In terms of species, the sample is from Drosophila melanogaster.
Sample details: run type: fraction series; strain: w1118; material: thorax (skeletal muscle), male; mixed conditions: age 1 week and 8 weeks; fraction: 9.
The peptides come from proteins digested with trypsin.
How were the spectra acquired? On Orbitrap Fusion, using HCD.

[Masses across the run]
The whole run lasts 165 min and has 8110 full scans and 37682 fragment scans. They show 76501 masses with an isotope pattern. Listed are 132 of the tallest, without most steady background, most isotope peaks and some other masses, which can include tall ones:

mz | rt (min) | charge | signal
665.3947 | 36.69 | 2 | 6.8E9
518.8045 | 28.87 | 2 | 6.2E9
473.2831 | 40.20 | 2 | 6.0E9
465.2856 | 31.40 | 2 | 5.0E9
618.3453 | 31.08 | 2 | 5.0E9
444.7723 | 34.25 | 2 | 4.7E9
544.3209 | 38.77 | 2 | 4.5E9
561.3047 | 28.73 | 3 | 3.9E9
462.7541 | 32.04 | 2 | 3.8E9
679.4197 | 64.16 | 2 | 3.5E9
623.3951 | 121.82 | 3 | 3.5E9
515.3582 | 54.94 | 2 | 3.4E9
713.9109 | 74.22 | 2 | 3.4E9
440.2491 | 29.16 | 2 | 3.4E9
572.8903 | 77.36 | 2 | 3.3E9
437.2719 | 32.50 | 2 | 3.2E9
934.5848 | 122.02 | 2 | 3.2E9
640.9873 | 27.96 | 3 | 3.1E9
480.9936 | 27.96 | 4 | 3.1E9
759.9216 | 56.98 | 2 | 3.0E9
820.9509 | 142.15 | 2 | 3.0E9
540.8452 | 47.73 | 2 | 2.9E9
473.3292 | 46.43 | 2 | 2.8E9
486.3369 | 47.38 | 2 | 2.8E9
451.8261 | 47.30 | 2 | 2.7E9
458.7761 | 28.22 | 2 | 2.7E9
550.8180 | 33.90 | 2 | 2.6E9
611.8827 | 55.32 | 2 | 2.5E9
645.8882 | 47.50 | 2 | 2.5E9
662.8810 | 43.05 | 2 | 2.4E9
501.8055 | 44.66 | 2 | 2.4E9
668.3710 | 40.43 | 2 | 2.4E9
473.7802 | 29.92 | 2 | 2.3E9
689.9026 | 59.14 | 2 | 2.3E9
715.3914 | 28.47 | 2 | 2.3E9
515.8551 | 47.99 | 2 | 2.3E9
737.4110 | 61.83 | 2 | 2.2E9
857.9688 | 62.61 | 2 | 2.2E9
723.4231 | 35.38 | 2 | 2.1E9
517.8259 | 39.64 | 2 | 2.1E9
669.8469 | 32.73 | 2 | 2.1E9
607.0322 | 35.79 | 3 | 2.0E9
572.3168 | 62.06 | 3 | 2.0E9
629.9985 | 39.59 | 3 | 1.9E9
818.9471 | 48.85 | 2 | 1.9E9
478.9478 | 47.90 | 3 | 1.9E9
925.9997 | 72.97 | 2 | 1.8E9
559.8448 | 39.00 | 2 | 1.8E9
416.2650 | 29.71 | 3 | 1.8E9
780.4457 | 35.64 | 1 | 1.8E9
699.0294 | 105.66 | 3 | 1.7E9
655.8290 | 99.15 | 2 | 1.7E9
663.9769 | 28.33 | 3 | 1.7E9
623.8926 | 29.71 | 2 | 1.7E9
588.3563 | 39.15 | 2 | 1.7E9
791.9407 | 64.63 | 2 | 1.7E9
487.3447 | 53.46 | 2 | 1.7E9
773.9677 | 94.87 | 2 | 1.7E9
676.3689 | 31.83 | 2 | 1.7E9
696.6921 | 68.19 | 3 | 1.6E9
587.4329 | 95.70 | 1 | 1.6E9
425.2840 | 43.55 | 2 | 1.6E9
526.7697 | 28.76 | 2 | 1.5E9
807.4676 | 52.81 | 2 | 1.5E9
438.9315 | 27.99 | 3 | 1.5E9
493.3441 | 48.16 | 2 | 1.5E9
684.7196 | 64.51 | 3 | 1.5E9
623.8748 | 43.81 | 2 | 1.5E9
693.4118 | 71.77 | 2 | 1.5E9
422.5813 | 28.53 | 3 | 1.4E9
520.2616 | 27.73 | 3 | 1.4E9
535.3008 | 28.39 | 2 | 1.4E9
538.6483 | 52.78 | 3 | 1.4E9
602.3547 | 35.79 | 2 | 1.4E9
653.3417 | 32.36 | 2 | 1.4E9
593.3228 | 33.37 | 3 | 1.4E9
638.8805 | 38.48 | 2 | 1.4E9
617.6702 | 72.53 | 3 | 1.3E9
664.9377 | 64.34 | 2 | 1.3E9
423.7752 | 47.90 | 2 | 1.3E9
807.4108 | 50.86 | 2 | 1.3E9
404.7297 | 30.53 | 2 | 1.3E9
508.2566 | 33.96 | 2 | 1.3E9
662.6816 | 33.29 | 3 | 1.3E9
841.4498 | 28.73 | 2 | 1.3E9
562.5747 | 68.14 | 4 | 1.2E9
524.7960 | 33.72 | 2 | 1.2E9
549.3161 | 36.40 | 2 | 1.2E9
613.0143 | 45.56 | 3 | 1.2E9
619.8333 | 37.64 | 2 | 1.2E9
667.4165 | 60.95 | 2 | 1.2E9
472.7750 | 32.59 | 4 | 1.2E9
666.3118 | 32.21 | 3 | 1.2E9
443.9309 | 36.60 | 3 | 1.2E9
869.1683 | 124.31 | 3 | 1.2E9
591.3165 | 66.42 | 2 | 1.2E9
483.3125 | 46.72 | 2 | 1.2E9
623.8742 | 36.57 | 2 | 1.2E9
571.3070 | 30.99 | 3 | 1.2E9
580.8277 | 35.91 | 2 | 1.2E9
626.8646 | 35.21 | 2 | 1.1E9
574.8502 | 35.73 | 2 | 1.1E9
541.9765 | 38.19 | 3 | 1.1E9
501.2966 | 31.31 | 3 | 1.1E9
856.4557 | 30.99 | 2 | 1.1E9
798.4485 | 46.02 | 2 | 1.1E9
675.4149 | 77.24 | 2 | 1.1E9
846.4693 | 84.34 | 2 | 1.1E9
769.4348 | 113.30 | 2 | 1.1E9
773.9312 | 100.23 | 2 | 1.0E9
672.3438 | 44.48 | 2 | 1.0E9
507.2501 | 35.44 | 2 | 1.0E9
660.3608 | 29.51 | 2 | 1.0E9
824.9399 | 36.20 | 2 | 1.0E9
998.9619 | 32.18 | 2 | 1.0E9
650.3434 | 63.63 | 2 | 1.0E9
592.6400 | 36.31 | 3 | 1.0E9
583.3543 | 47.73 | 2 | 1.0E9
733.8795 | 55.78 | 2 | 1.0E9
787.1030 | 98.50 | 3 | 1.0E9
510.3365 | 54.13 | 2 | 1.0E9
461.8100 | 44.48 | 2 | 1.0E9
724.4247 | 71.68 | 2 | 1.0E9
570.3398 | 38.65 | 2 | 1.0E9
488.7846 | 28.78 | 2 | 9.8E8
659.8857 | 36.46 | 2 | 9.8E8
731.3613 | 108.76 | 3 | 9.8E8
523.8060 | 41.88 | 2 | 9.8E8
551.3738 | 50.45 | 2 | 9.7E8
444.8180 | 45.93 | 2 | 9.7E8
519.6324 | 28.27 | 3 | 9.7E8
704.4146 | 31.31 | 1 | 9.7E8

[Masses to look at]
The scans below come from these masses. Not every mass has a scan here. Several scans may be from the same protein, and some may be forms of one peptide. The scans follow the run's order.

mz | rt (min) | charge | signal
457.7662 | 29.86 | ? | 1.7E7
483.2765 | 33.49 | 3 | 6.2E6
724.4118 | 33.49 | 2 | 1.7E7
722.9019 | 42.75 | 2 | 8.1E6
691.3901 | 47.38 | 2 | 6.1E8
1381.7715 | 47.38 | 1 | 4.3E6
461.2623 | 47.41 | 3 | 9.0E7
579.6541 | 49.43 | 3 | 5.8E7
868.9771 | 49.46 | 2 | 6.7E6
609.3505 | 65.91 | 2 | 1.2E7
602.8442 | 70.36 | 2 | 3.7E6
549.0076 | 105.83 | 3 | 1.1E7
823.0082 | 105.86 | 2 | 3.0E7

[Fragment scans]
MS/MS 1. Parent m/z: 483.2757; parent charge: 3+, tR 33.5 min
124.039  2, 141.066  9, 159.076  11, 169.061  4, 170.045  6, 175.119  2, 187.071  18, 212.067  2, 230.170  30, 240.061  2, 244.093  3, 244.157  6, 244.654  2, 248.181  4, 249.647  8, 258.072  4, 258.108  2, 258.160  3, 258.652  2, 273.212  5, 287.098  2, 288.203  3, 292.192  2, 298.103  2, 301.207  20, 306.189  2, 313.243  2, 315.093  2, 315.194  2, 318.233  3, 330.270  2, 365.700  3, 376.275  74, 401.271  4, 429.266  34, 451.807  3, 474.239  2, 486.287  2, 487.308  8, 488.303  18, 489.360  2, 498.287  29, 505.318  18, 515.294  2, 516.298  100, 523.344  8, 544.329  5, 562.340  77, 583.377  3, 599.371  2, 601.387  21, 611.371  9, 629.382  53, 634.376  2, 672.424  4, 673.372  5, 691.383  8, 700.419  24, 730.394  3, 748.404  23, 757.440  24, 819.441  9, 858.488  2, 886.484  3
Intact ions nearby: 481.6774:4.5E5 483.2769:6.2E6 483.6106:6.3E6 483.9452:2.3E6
Plausible peptides:
1. [TMT6plex]-AQSLAGEGEK[TMT6plex]	almost certain, 99%
Interpreted peaks:
- 376.275: y_1
- 505.318: y_2
- 562.340: y_3
- 691.383: y_4
- 748.404: y_5
- 819.441: y_6
- 301.207: b_1
- 429.266: b_2
- 516.298: b_3
- 629.382: b_4
- 700.419: b_5
- 757.440: b_6
- 886.484: b_7
- 487.308: y_2-H2O
- 244.157: y_2-H2O++
- 544.329: y_3-H2O
- 673.372: y_4-H2O
- 730.394: y_5-H2O
- 365.700: y_5-H2O++
- 498.287: b_3-H2O
- 611.371: b_4-H2O
- 273.212: a_1
- 401.271: a_2
- 488.303: a_3
- 601.387: a_4
- 672.424: a_5
- 858.488: a_7
- 159.076: internal-GE-CO
- 169.061: internal-GE-H2O
- 187.071: internal-GE
- 244.093: internal-GEG
- 258.108: internal-AGE
- 230.170: intact tag

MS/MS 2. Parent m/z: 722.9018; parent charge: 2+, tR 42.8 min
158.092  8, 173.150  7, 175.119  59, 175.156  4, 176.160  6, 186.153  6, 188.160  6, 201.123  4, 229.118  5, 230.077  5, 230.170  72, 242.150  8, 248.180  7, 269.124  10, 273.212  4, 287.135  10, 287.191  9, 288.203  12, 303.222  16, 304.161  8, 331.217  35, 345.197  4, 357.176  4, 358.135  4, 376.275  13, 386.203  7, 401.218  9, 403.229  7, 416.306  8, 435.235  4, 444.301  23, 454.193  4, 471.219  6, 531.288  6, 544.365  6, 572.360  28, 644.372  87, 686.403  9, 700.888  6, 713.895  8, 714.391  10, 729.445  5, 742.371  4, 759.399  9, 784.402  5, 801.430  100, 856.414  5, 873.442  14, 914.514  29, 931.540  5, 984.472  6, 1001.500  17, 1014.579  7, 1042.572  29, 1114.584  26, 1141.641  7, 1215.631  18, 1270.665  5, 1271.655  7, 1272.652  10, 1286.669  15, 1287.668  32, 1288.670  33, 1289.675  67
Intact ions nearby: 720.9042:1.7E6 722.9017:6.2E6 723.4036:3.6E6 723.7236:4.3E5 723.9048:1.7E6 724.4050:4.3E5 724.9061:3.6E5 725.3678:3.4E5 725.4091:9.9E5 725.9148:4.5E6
Plausible peptides:
1. [TMT6plex]-TLQNDLQVER	almost certain, 99%
Interpreted peaks:
- 175.119: y_1
- 304.161: y_2
- 403.229: y_3
- 531.288: y_4
- 644.372: y_5
- 759.399: y_6
- 873.442: y_7
- 1001.500: y_8
- 1114.584: y_9
- 331.217: b_1
- 444.301: b_2
- 572.360: b_3
- 686.403: b_4
- 801.430: b_5
- 914.514: b_6
- 1042.572: b_7
- 1141.641: b_8
- 158.092: y_1-NH3
- 287.135: y_2-NH3
- 386.203: y_3-NH3
- 742.371: y_6-NH3
- 856.414: y_7-NH3
- 984.472: y_8-NH3
- 784.402: b_5-NH3
- 303.222: a_1
- 416.306: a_2
- 544.365: a_3
- 1014.579: a_7
- 713.895: prec-H2O++
- 714.391: prec-NH3++
- 201.123: internal-DL-CO
- 229.118: internal-DL
- 230.077: internal-ND
- 242.150: internal-LQ
- 357.176: internal-DLQ
- 358.135: internal-QND
- 471.219: internal-LQND
- 230.170: intact tag

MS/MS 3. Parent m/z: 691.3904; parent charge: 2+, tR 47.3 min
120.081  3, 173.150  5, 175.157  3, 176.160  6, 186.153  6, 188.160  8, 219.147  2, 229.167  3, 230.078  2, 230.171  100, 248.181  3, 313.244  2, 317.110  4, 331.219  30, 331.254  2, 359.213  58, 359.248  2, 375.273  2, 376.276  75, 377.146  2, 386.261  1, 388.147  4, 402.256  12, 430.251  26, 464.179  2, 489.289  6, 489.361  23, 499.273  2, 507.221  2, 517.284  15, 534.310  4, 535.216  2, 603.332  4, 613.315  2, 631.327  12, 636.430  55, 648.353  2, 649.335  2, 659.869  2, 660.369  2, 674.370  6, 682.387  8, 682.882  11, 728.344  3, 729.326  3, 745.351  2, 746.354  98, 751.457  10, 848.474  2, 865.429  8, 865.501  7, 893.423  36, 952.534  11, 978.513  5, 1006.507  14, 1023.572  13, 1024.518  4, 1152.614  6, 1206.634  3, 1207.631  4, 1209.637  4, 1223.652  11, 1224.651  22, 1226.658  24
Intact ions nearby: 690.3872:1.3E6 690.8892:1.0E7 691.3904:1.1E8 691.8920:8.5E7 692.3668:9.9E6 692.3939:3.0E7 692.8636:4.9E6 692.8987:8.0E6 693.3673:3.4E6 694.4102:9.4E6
Plausible peptides:
1. [TMT6plex]-EASNDFIK[TMT6plex]	almost certain, 99%
Interpreted peaks:
- 376.276: y_1
- 489.361: y_2
- 636.430: y_3
- 751.457: y_4
- 865.501: y_5
- 952.534: y_6
- 1023.572: y_7
- 359.213: b_1
- 430.251: b_2
- 517.284: b_3
- 631.327: b_4
- 746.354: b_5
- 893.423: b_6
- 1006.507: b_7
- 359.248: y_1-NH3
- 848.474: y_5-NH3
- 499.273: b_3-H2O
- 613.315: b_4-H2O
- 728.344: b_5-H2O
- 729.326: b_5-NH3
- 331.219: a_1
- 402.256: a_2
- 489.289: a_3
- 603.332: a_4
- 865.429: a_6
- 978.513: a_7
- 682.387: prec-H2O++
- 682.882: prec-NH3++
- 230.078: internal-ND
- 317.110: internal-SND
- 377.146: internal-NDF
- 388.147: internal-ASND
- 464.179: internal-SNDF
- 120.081: F immonium
- 230.171: intact tag

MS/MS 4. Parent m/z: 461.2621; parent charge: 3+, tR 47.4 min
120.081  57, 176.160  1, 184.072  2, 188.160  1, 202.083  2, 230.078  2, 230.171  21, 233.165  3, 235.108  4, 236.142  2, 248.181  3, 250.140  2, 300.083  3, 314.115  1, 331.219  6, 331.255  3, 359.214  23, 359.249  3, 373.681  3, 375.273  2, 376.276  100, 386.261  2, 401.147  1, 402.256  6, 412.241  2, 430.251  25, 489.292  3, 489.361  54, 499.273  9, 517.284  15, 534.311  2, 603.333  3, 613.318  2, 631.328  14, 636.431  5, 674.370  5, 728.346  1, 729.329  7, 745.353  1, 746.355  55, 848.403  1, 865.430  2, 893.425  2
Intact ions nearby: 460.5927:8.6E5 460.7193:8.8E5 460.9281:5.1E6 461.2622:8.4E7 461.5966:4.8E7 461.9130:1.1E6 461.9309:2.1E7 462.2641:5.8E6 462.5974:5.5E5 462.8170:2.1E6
Same neutral mass as scan 3, in a different charge state and at about the same time. Recurring here: that scan's b_2, b_3, b_4, b_5, b_6, y_1, y_2 and y_3.
Plausible peptides:
1. [TMT6plex]-EASNDFIK[TMT6plex]	almost certain, 99%
Interpreted peaks:
- 376.276: y_1
- 489.361: y_2
- 636.431: y_3
- 359.214: b_1
- 430.251: b_2
- 517.284: b_3
- 631.328: b_4
- 746.355: b_5
- 893.425: b_6
- 359.249: y_1-NH3
- 412.241: b_2-H2O
- 499.273: b_3-H2O
- 613.318: b_4-H2O
- 728.346: b_5-H2O
- 729.329: b_5-NH3
- 331.219: a_1
- 402.256: a_2
- 489.292: a_3
- 603.333: a_4
- 865.430: a_6
- 184.072: internal-SN-H2O
- 202.083: internal-SN
- 230.078: internal-ND
- 120.081: F immonium
- 230.171: intact tag

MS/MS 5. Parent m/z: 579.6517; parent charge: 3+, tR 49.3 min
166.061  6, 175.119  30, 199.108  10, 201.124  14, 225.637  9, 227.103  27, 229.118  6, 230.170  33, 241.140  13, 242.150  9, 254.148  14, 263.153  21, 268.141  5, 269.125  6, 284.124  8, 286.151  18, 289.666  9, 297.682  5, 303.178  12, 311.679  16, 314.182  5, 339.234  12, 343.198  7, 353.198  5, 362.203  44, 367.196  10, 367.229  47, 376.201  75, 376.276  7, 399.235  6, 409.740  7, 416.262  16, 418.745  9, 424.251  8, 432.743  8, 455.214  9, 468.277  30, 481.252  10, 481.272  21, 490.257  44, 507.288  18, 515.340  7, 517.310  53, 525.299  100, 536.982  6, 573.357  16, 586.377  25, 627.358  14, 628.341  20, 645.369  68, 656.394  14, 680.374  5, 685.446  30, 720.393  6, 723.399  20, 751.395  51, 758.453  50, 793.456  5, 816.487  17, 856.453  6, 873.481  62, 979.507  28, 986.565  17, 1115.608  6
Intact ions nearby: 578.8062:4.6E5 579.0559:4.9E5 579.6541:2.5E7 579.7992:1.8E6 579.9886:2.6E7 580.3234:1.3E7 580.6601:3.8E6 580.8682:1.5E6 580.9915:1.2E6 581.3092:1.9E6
Plausible peptides:
1. [TMT6plex]-HTGPEIDIQTLQR	highly likely, 90%
Interpreted peaks:
- 175.119: y_1
- 303.178: y_2
- 416.262: y_3
- 517.310: y_4
- 645.369: y_5
- 758.453: y_6
- 873.481: y_7
- 986.565: y_8
- 1115.608: y_9
- 367.229: b_1
- 468.277: b_2
- 525.299: b_3
- 263.153: b_3++
- 311.679: b_4++
- 751.395: b_5
- 376.201: b_5++
- 432.743: b_6++
- 979.507: b_7
- 490.257: b_7++
- 286.151: y_2-NH3
- 399.235: y_3-NH3
- 627.358: y_5-H2O
- 628.341: y_5-NH3
- 314.182: y_5-H2O++
- 856.453: y_7-NH3
- 225.637: b_2-H2O++
- 507.288: b_3-H2O
- 254.148: b_3-H2O++
- 367.196: b_5-H2O++
- 481.252: b_7-H2O++
- 339.234: a_1
- 723.399: a_5
- 199.108: internal-PE-CO
- 201.124: internal-ID-CO
- 227.103: internal-PE
- 229.118: internal-ID
- 242.150: internal-IQ
- 284.124: internal-GPE
- 343.198: internal-IQT
- 455.214: internal-PEID
- 230.170: intact tag
Apparently also in the isolation window: [TMT6plex]-ITAAVMHM[Oxidation]GGM[Oxidation]K[TMT6plex] [z=3] - y_1 376.276, b_3 515.340, b_4 586.377, b_5 685.446, b_6 816.487

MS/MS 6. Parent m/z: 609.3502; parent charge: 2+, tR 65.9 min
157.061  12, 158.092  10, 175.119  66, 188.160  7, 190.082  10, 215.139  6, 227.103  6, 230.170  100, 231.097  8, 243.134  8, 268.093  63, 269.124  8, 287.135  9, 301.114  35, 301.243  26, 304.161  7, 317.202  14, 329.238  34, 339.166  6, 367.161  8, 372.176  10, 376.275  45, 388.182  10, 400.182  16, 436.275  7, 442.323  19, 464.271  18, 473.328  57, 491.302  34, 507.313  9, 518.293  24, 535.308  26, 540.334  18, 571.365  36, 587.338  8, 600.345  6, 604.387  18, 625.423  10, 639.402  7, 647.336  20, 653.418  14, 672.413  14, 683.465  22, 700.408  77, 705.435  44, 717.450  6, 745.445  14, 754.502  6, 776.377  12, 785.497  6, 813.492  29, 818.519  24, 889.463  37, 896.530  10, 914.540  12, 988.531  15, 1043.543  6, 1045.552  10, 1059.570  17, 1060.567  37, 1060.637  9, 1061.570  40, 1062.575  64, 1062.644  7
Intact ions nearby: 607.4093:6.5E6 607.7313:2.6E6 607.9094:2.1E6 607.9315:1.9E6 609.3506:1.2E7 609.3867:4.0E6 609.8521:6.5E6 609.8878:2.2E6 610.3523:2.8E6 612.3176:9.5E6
Plausible peptides:
1. [TMT6plex]-VLEELTER	almost certain, 99%
Interpreted peaks:
- 175.119: y_1
- 304.161: y_2
- 518.293: y_4
- 647.336: y_5
- 776.377: y_6
- 889.463: y_7
- 329.238: b_1
- 442.323: b_2
- 571.365: b_3
- 700.408: b_4
- 813.492: b_5
- 914.540: b_6
- 158.092: y_1-NH3
- 287.135: y_2-NH3
- 388.182: y_3-NH3
- 896.530: b_6-H2O
- 301.243: a_1
- 672.413: a_4
- 785.497: a_5
- 600.345: prec-H2O++
- 372.176: internal-LEE
- 230.170: intact tag

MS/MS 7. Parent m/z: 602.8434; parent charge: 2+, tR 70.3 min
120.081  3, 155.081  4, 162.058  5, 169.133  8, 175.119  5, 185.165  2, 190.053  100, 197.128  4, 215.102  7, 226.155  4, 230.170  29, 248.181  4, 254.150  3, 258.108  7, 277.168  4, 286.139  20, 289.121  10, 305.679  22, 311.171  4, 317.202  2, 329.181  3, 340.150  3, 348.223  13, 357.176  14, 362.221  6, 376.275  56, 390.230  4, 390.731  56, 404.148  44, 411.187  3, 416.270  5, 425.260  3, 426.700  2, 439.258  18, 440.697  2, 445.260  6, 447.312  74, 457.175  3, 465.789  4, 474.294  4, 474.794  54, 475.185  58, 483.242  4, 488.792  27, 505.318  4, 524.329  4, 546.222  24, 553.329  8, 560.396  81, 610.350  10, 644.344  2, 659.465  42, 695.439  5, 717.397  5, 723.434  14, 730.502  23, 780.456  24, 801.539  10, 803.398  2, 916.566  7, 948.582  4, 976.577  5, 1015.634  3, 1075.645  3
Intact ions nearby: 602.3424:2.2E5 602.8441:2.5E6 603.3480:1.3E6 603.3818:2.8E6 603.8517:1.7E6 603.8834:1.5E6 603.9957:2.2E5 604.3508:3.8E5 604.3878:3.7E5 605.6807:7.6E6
Plausible peptides:
1. [Acetyl]-M[Oxidation]VDAAVLAK[TMT6plex]	almost certain, 99%
Interpreted peaks:
- 376.275: y_1
- 447.312: y_2
- 560.396: y_3
- 659.465: y_4
- 730.502: y_5
- 801.539: y_6
- 916.566: y_7
- 1015.634: y_8
- 190.053: b_1
- 289.121: b_2
- 404.148: b_3
- 475.185: b_4
- 546.222: b_5
- 340.150: b_3-CH4SO
- 411.187: b_4-CH4SO
- 457.175: b_4-H2O
- 162.058: a_1
- 215.102: internal-VD
- 258.108: internal-DAA
- 286.139: internal-VDA
- 357.176: internal-VDAA
- 230.170: intact tag

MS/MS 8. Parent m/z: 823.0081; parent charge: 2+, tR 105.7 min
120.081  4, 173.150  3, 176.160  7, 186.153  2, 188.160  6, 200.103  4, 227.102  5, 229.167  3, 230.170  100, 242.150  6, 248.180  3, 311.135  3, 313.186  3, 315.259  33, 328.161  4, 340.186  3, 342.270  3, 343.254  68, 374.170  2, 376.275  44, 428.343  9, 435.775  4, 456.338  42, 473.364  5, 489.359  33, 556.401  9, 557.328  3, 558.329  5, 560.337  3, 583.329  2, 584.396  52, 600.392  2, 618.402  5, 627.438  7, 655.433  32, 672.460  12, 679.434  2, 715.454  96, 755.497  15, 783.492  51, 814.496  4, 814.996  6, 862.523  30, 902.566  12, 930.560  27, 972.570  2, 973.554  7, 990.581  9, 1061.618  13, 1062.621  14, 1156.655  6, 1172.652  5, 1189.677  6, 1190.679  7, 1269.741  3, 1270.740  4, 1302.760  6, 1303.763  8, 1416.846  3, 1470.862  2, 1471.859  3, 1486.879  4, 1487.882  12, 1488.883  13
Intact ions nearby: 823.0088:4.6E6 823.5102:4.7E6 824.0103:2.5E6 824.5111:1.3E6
Plausible peptides:
1. [TMT6plex]-LLQAQFPELK[TMT6plex]	almost certain, 99%
Interpreted peaks:
- 376.275: y_1
- 489.359: y_2
- 618.402: y_3
- 715.454: y_4
- 862.523: y_5
- 990.581: y_6
- 1061.618: y_7
- 1189.677: y_8
- 1302.760: y_9
- 343.254: b_1
- 456.338: b_2
- 584.396: b_3
- 655.433: b_4
- 783.492: b_5
- 930.560: b_6
- 1156.655: b_8
- 1269.741: b_9
- 600.392: y_3-H2O
- 972.570: y_6-H2O
- 973.554: y_6-NH3
- 1172.652: y_8-NH3
- 315.259: a_1
- 428.343: a_2
- 556.401: a_3
- 627.438: a_4
- 755.497: a_5
- 902.566: a_6
- 814.496: prec-NH3++
- 200.103: internal-QA
- 227.102: internal-PE
- 242.150: internal-LQ
- 313.186: internal-LQA
- 328.161: internal-QAQ
- 340.186: internal-PEL
- 374.170: internal-FPE
- 120.081: F immonium
- 230.170: intact tag
- 814.996: prec-NH3++ M+1
- 1062.621: y_7 M+1
- 1190.679: y_8 M+1
- 1270.740: b_9 M+1
- 1303.763: y_9 M+1

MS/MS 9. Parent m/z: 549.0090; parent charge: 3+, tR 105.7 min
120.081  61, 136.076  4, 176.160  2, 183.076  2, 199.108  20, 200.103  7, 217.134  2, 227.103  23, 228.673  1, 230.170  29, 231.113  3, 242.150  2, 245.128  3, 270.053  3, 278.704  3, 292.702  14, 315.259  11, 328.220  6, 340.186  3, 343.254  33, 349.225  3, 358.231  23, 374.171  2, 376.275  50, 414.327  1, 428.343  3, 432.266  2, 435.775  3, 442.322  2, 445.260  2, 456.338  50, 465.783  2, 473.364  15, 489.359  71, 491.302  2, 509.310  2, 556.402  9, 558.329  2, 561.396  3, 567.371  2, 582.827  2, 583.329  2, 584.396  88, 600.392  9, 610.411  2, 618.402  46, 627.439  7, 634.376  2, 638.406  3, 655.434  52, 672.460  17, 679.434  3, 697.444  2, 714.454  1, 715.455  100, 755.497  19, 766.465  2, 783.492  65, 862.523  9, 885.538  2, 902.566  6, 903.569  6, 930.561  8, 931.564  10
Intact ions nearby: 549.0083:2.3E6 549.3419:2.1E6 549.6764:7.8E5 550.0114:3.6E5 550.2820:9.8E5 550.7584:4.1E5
Same neutral mass as scan 8, at another charge and at about the same time. Shared peaks include scan 8's b_4, b_5, b_6, y_1, y_2, y_3, y_4 and y_5.
Plausible peptides:
1. [TMT6plex]-LLQAQFPELK[TMT6plex]	almost certain, 99%
Interpreted peaks:
- 376.275: y_1
- 489.359: y_2
- 618.402: y_3
- 715.455: y_4
- 358.231: y_4++
- 862.523: y_5
- 343.254: b_1
- 456.338: b_2
- 584.396: b_3
- 655.434: b_4
- 783.492: b_5
- 930.561: b_6
- 600.392: y_3-H2O
- 697.444: y_4-H2O
- 349.225: y_4-H2O++
- 567.371: b_3-NH3
- 638.406: b_4-NH3
- 766.465: b_5-NH3
- 315.259: a_1
- 428.343: a_2
- 556.402: a_3
- 627.439: a_4
- 755.497: a_5
- 902.566: a_6
- 199.108: internal-PE-CO
- 200.103: internal-QA
- 217.134: internal-FP-CO
- 227.103: internal-PE
- 242.150: internal-LQ
- 245.128: internal-FP
- 340.186: internal-PEL
- 374.171: internal-FPE
- 120.081: F immonium
- 230.170: intact tag
- 903.569: a_6 M+1

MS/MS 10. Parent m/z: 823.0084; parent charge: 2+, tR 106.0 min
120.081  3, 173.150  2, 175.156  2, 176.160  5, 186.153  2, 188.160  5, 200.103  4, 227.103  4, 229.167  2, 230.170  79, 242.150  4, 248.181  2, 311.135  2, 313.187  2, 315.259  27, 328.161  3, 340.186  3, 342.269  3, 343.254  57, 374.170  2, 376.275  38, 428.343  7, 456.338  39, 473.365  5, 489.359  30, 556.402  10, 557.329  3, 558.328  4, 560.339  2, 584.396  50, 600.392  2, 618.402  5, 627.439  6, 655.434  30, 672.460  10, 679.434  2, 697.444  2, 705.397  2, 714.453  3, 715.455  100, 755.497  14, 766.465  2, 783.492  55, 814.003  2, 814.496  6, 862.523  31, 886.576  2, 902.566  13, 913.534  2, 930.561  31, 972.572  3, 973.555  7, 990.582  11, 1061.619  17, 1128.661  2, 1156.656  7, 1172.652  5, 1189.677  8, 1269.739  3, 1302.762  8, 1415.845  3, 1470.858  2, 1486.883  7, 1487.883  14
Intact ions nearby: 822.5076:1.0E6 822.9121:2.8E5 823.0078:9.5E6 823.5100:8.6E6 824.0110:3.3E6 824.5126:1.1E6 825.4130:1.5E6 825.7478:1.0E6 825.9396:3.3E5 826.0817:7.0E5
The same precursor as scan 8 and at about the same time. The peaks in common include that scan's y_2, y_3, y_4, y_5, y_6, y_7, y_8 and y_9.
Plausible peptides:
1. [TMT6plex]-LLQAQFPELK[TMT6plex]	almost certain, 99%
Interpreted peaks:
- 376.275: y_1
- 489.359: y_2
- 618.402: y_3
- 715.455: y_4
- 862.523: y_5
- 990.582: y_6
- 1061.619: y_7
- 1189.677: y_8
- 1302.762: y_9
- 343.254: b_1
- 456.338: b_2
- 584.396: b_3
- 655.434: b_4
- 783.492: b_5
- 930.561: b_6
- 1156.656: b_8
- 1269.739: b_9
- 600.392: y_3-H2O
- 697.444: y_4-H2O
- 972.572: y_6-H2O
- 973.555: y_6-NH3
- 1172.652: y_8-NH3
- 766.465: b_5-NH3
- 913.534: b_6-NH3
- 315.259: a_1
- 428.343: a_2
- 556.402: a_3
- 627.439: a_4
- 755.497: a_5
- 902.566: a_6
- 1128.661: a_8
- 814.003: prec-H2O++
- 814.496: prec-NH3++
- 200.103: internal-QA
- 227.103: internal-PE
- 242.150: internal-LQ
- 313.187: internal-LQA
- 328.161: internal-QAQ
- 340.186: internal-PEL
- 374.170: internal-FPE
- 120.081: F immonium
- 230.170: intact tag

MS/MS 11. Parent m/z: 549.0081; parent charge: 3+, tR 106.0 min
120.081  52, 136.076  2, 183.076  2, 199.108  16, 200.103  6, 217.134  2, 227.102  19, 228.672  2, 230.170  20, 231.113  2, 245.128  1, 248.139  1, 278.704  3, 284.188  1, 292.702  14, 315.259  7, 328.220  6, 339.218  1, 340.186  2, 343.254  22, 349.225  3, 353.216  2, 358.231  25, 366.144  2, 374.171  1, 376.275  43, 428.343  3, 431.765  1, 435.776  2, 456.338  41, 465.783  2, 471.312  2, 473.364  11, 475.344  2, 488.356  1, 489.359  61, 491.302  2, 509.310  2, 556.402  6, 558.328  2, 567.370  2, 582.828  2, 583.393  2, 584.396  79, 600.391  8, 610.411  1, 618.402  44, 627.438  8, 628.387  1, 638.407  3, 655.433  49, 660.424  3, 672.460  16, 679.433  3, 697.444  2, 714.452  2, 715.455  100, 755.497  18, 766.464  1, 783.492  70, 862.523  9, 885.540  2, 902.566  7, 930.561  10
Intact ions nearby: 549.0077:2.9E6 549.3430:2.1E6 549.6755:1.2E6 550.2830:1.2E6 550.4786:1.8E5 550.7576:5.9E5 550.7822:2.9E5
The same neutral mass as scan 10, at another charge and at about the same time. The peaks in common include scan 10's b_4, b_5, b_6, y_1, y_2, y_3, y_4 and y_5.
Plausible peptides:
1. [TMT6plex]-LLQAQFPELK[TMT6plex]	almost certain, 99%
Interpreted peaks:
- 376.275: y_1
- 489.359: y_2
- 618.402: y_3
- 715.455: y_4
- 358.231: y_4++
- 862.523: y_5
- 431.765: y_5++
- 343.254: b_1
- 456.338: b_2
- 584.396: b_3
- 655.433: b_4
- 783.492: b_5
- 930.561: b_6
- 600.391: y_3-H2O
- 697.444: y_4-H2O
- 349.225: y_4-H2O++
- 567.370: b_3-NH3
- 638.407: b_4-NH3
- 766.464: b_5-NH3
- 315.259: a_1
- 428.343: a_2
- 556.402: a_3
- 627.438: a_4
- 755.497: a_5
- 902.566: a_6
- 199.108: internal-PE-CO
- 200.103: internal-QA
- 217.134: internal-FP-CO
- 227.102: internal-PE
- 245.128: internal-FP
- 340.186: internal-PEL
- 374.171: internal-FPE
- 120.081: F immonium
- 230.170: intact tag

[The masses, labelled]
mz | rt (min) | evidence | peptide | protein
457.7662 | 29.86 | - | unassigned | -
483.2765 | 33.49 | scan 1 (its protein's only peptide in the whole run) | [TMT6plex]-AQSLAGEGEK[TMT6plex] | RnpS1 (rests on one peptide)
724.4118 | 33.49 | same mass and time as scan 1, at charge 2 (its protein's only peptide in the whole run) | [TMT6plex]-AQSLAGEGEK[TMT6plex] | RnpS1 (rests on one peptide)
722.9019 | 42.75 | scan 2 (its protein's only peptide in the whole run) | [TMT6plex]-TLQNDLQVER | Pcp (rests on one peptide)
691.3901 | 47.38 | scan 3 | [TMT6plex]-EASNDFIK[TMT6plex] | Argk1
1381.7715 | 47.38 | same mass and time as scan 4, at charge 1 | [TMT6plex]-EASNDFIK[TMT6plex] | Argk1
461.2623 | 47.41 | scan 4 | [TMT6plex]-EASNDFIK[TMT6plex] | Argk1
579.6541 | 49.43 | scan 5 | [TMT6plex]-HTGPEIDIQTLQR | pain
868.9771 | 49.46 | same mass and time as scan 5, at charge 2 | [TMT6plex]-HTGPEIDIQTLQR | pain
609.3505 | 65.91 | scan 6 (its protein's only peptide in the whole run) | [TMT6plex]-VLEELTER | plx (rests on one peptide)
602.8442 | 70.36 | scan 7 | [Acetyl]-M[Oxidation]VDAAVLAK[TMT6plex] | Argk1 (or a close relative)
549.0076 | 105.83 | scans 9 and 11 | [TMT6plex]-LLQAQFPELK[TMT6plex] | pain
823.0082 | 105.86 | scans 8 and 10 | [TMT6plex]-LLQAQFPELK[TMT6plex] | pain

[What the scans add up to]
- Scans 3, 4 and 7: 2 peptides of Isoform A of Arginine kinase 1 (Argk1, P48610-2). These scans cover residues 176-183 and 207-215 of its 562 residues. 1 of the peptides could also come from a close relative.
- Scans 5, 8, 9, 10 and 11: 2 peptides of Transient receptor potential cation channel protein painless (pain, Q9W0Y6). These scans cover residues 198-207 and 213-225 of its 913 residues.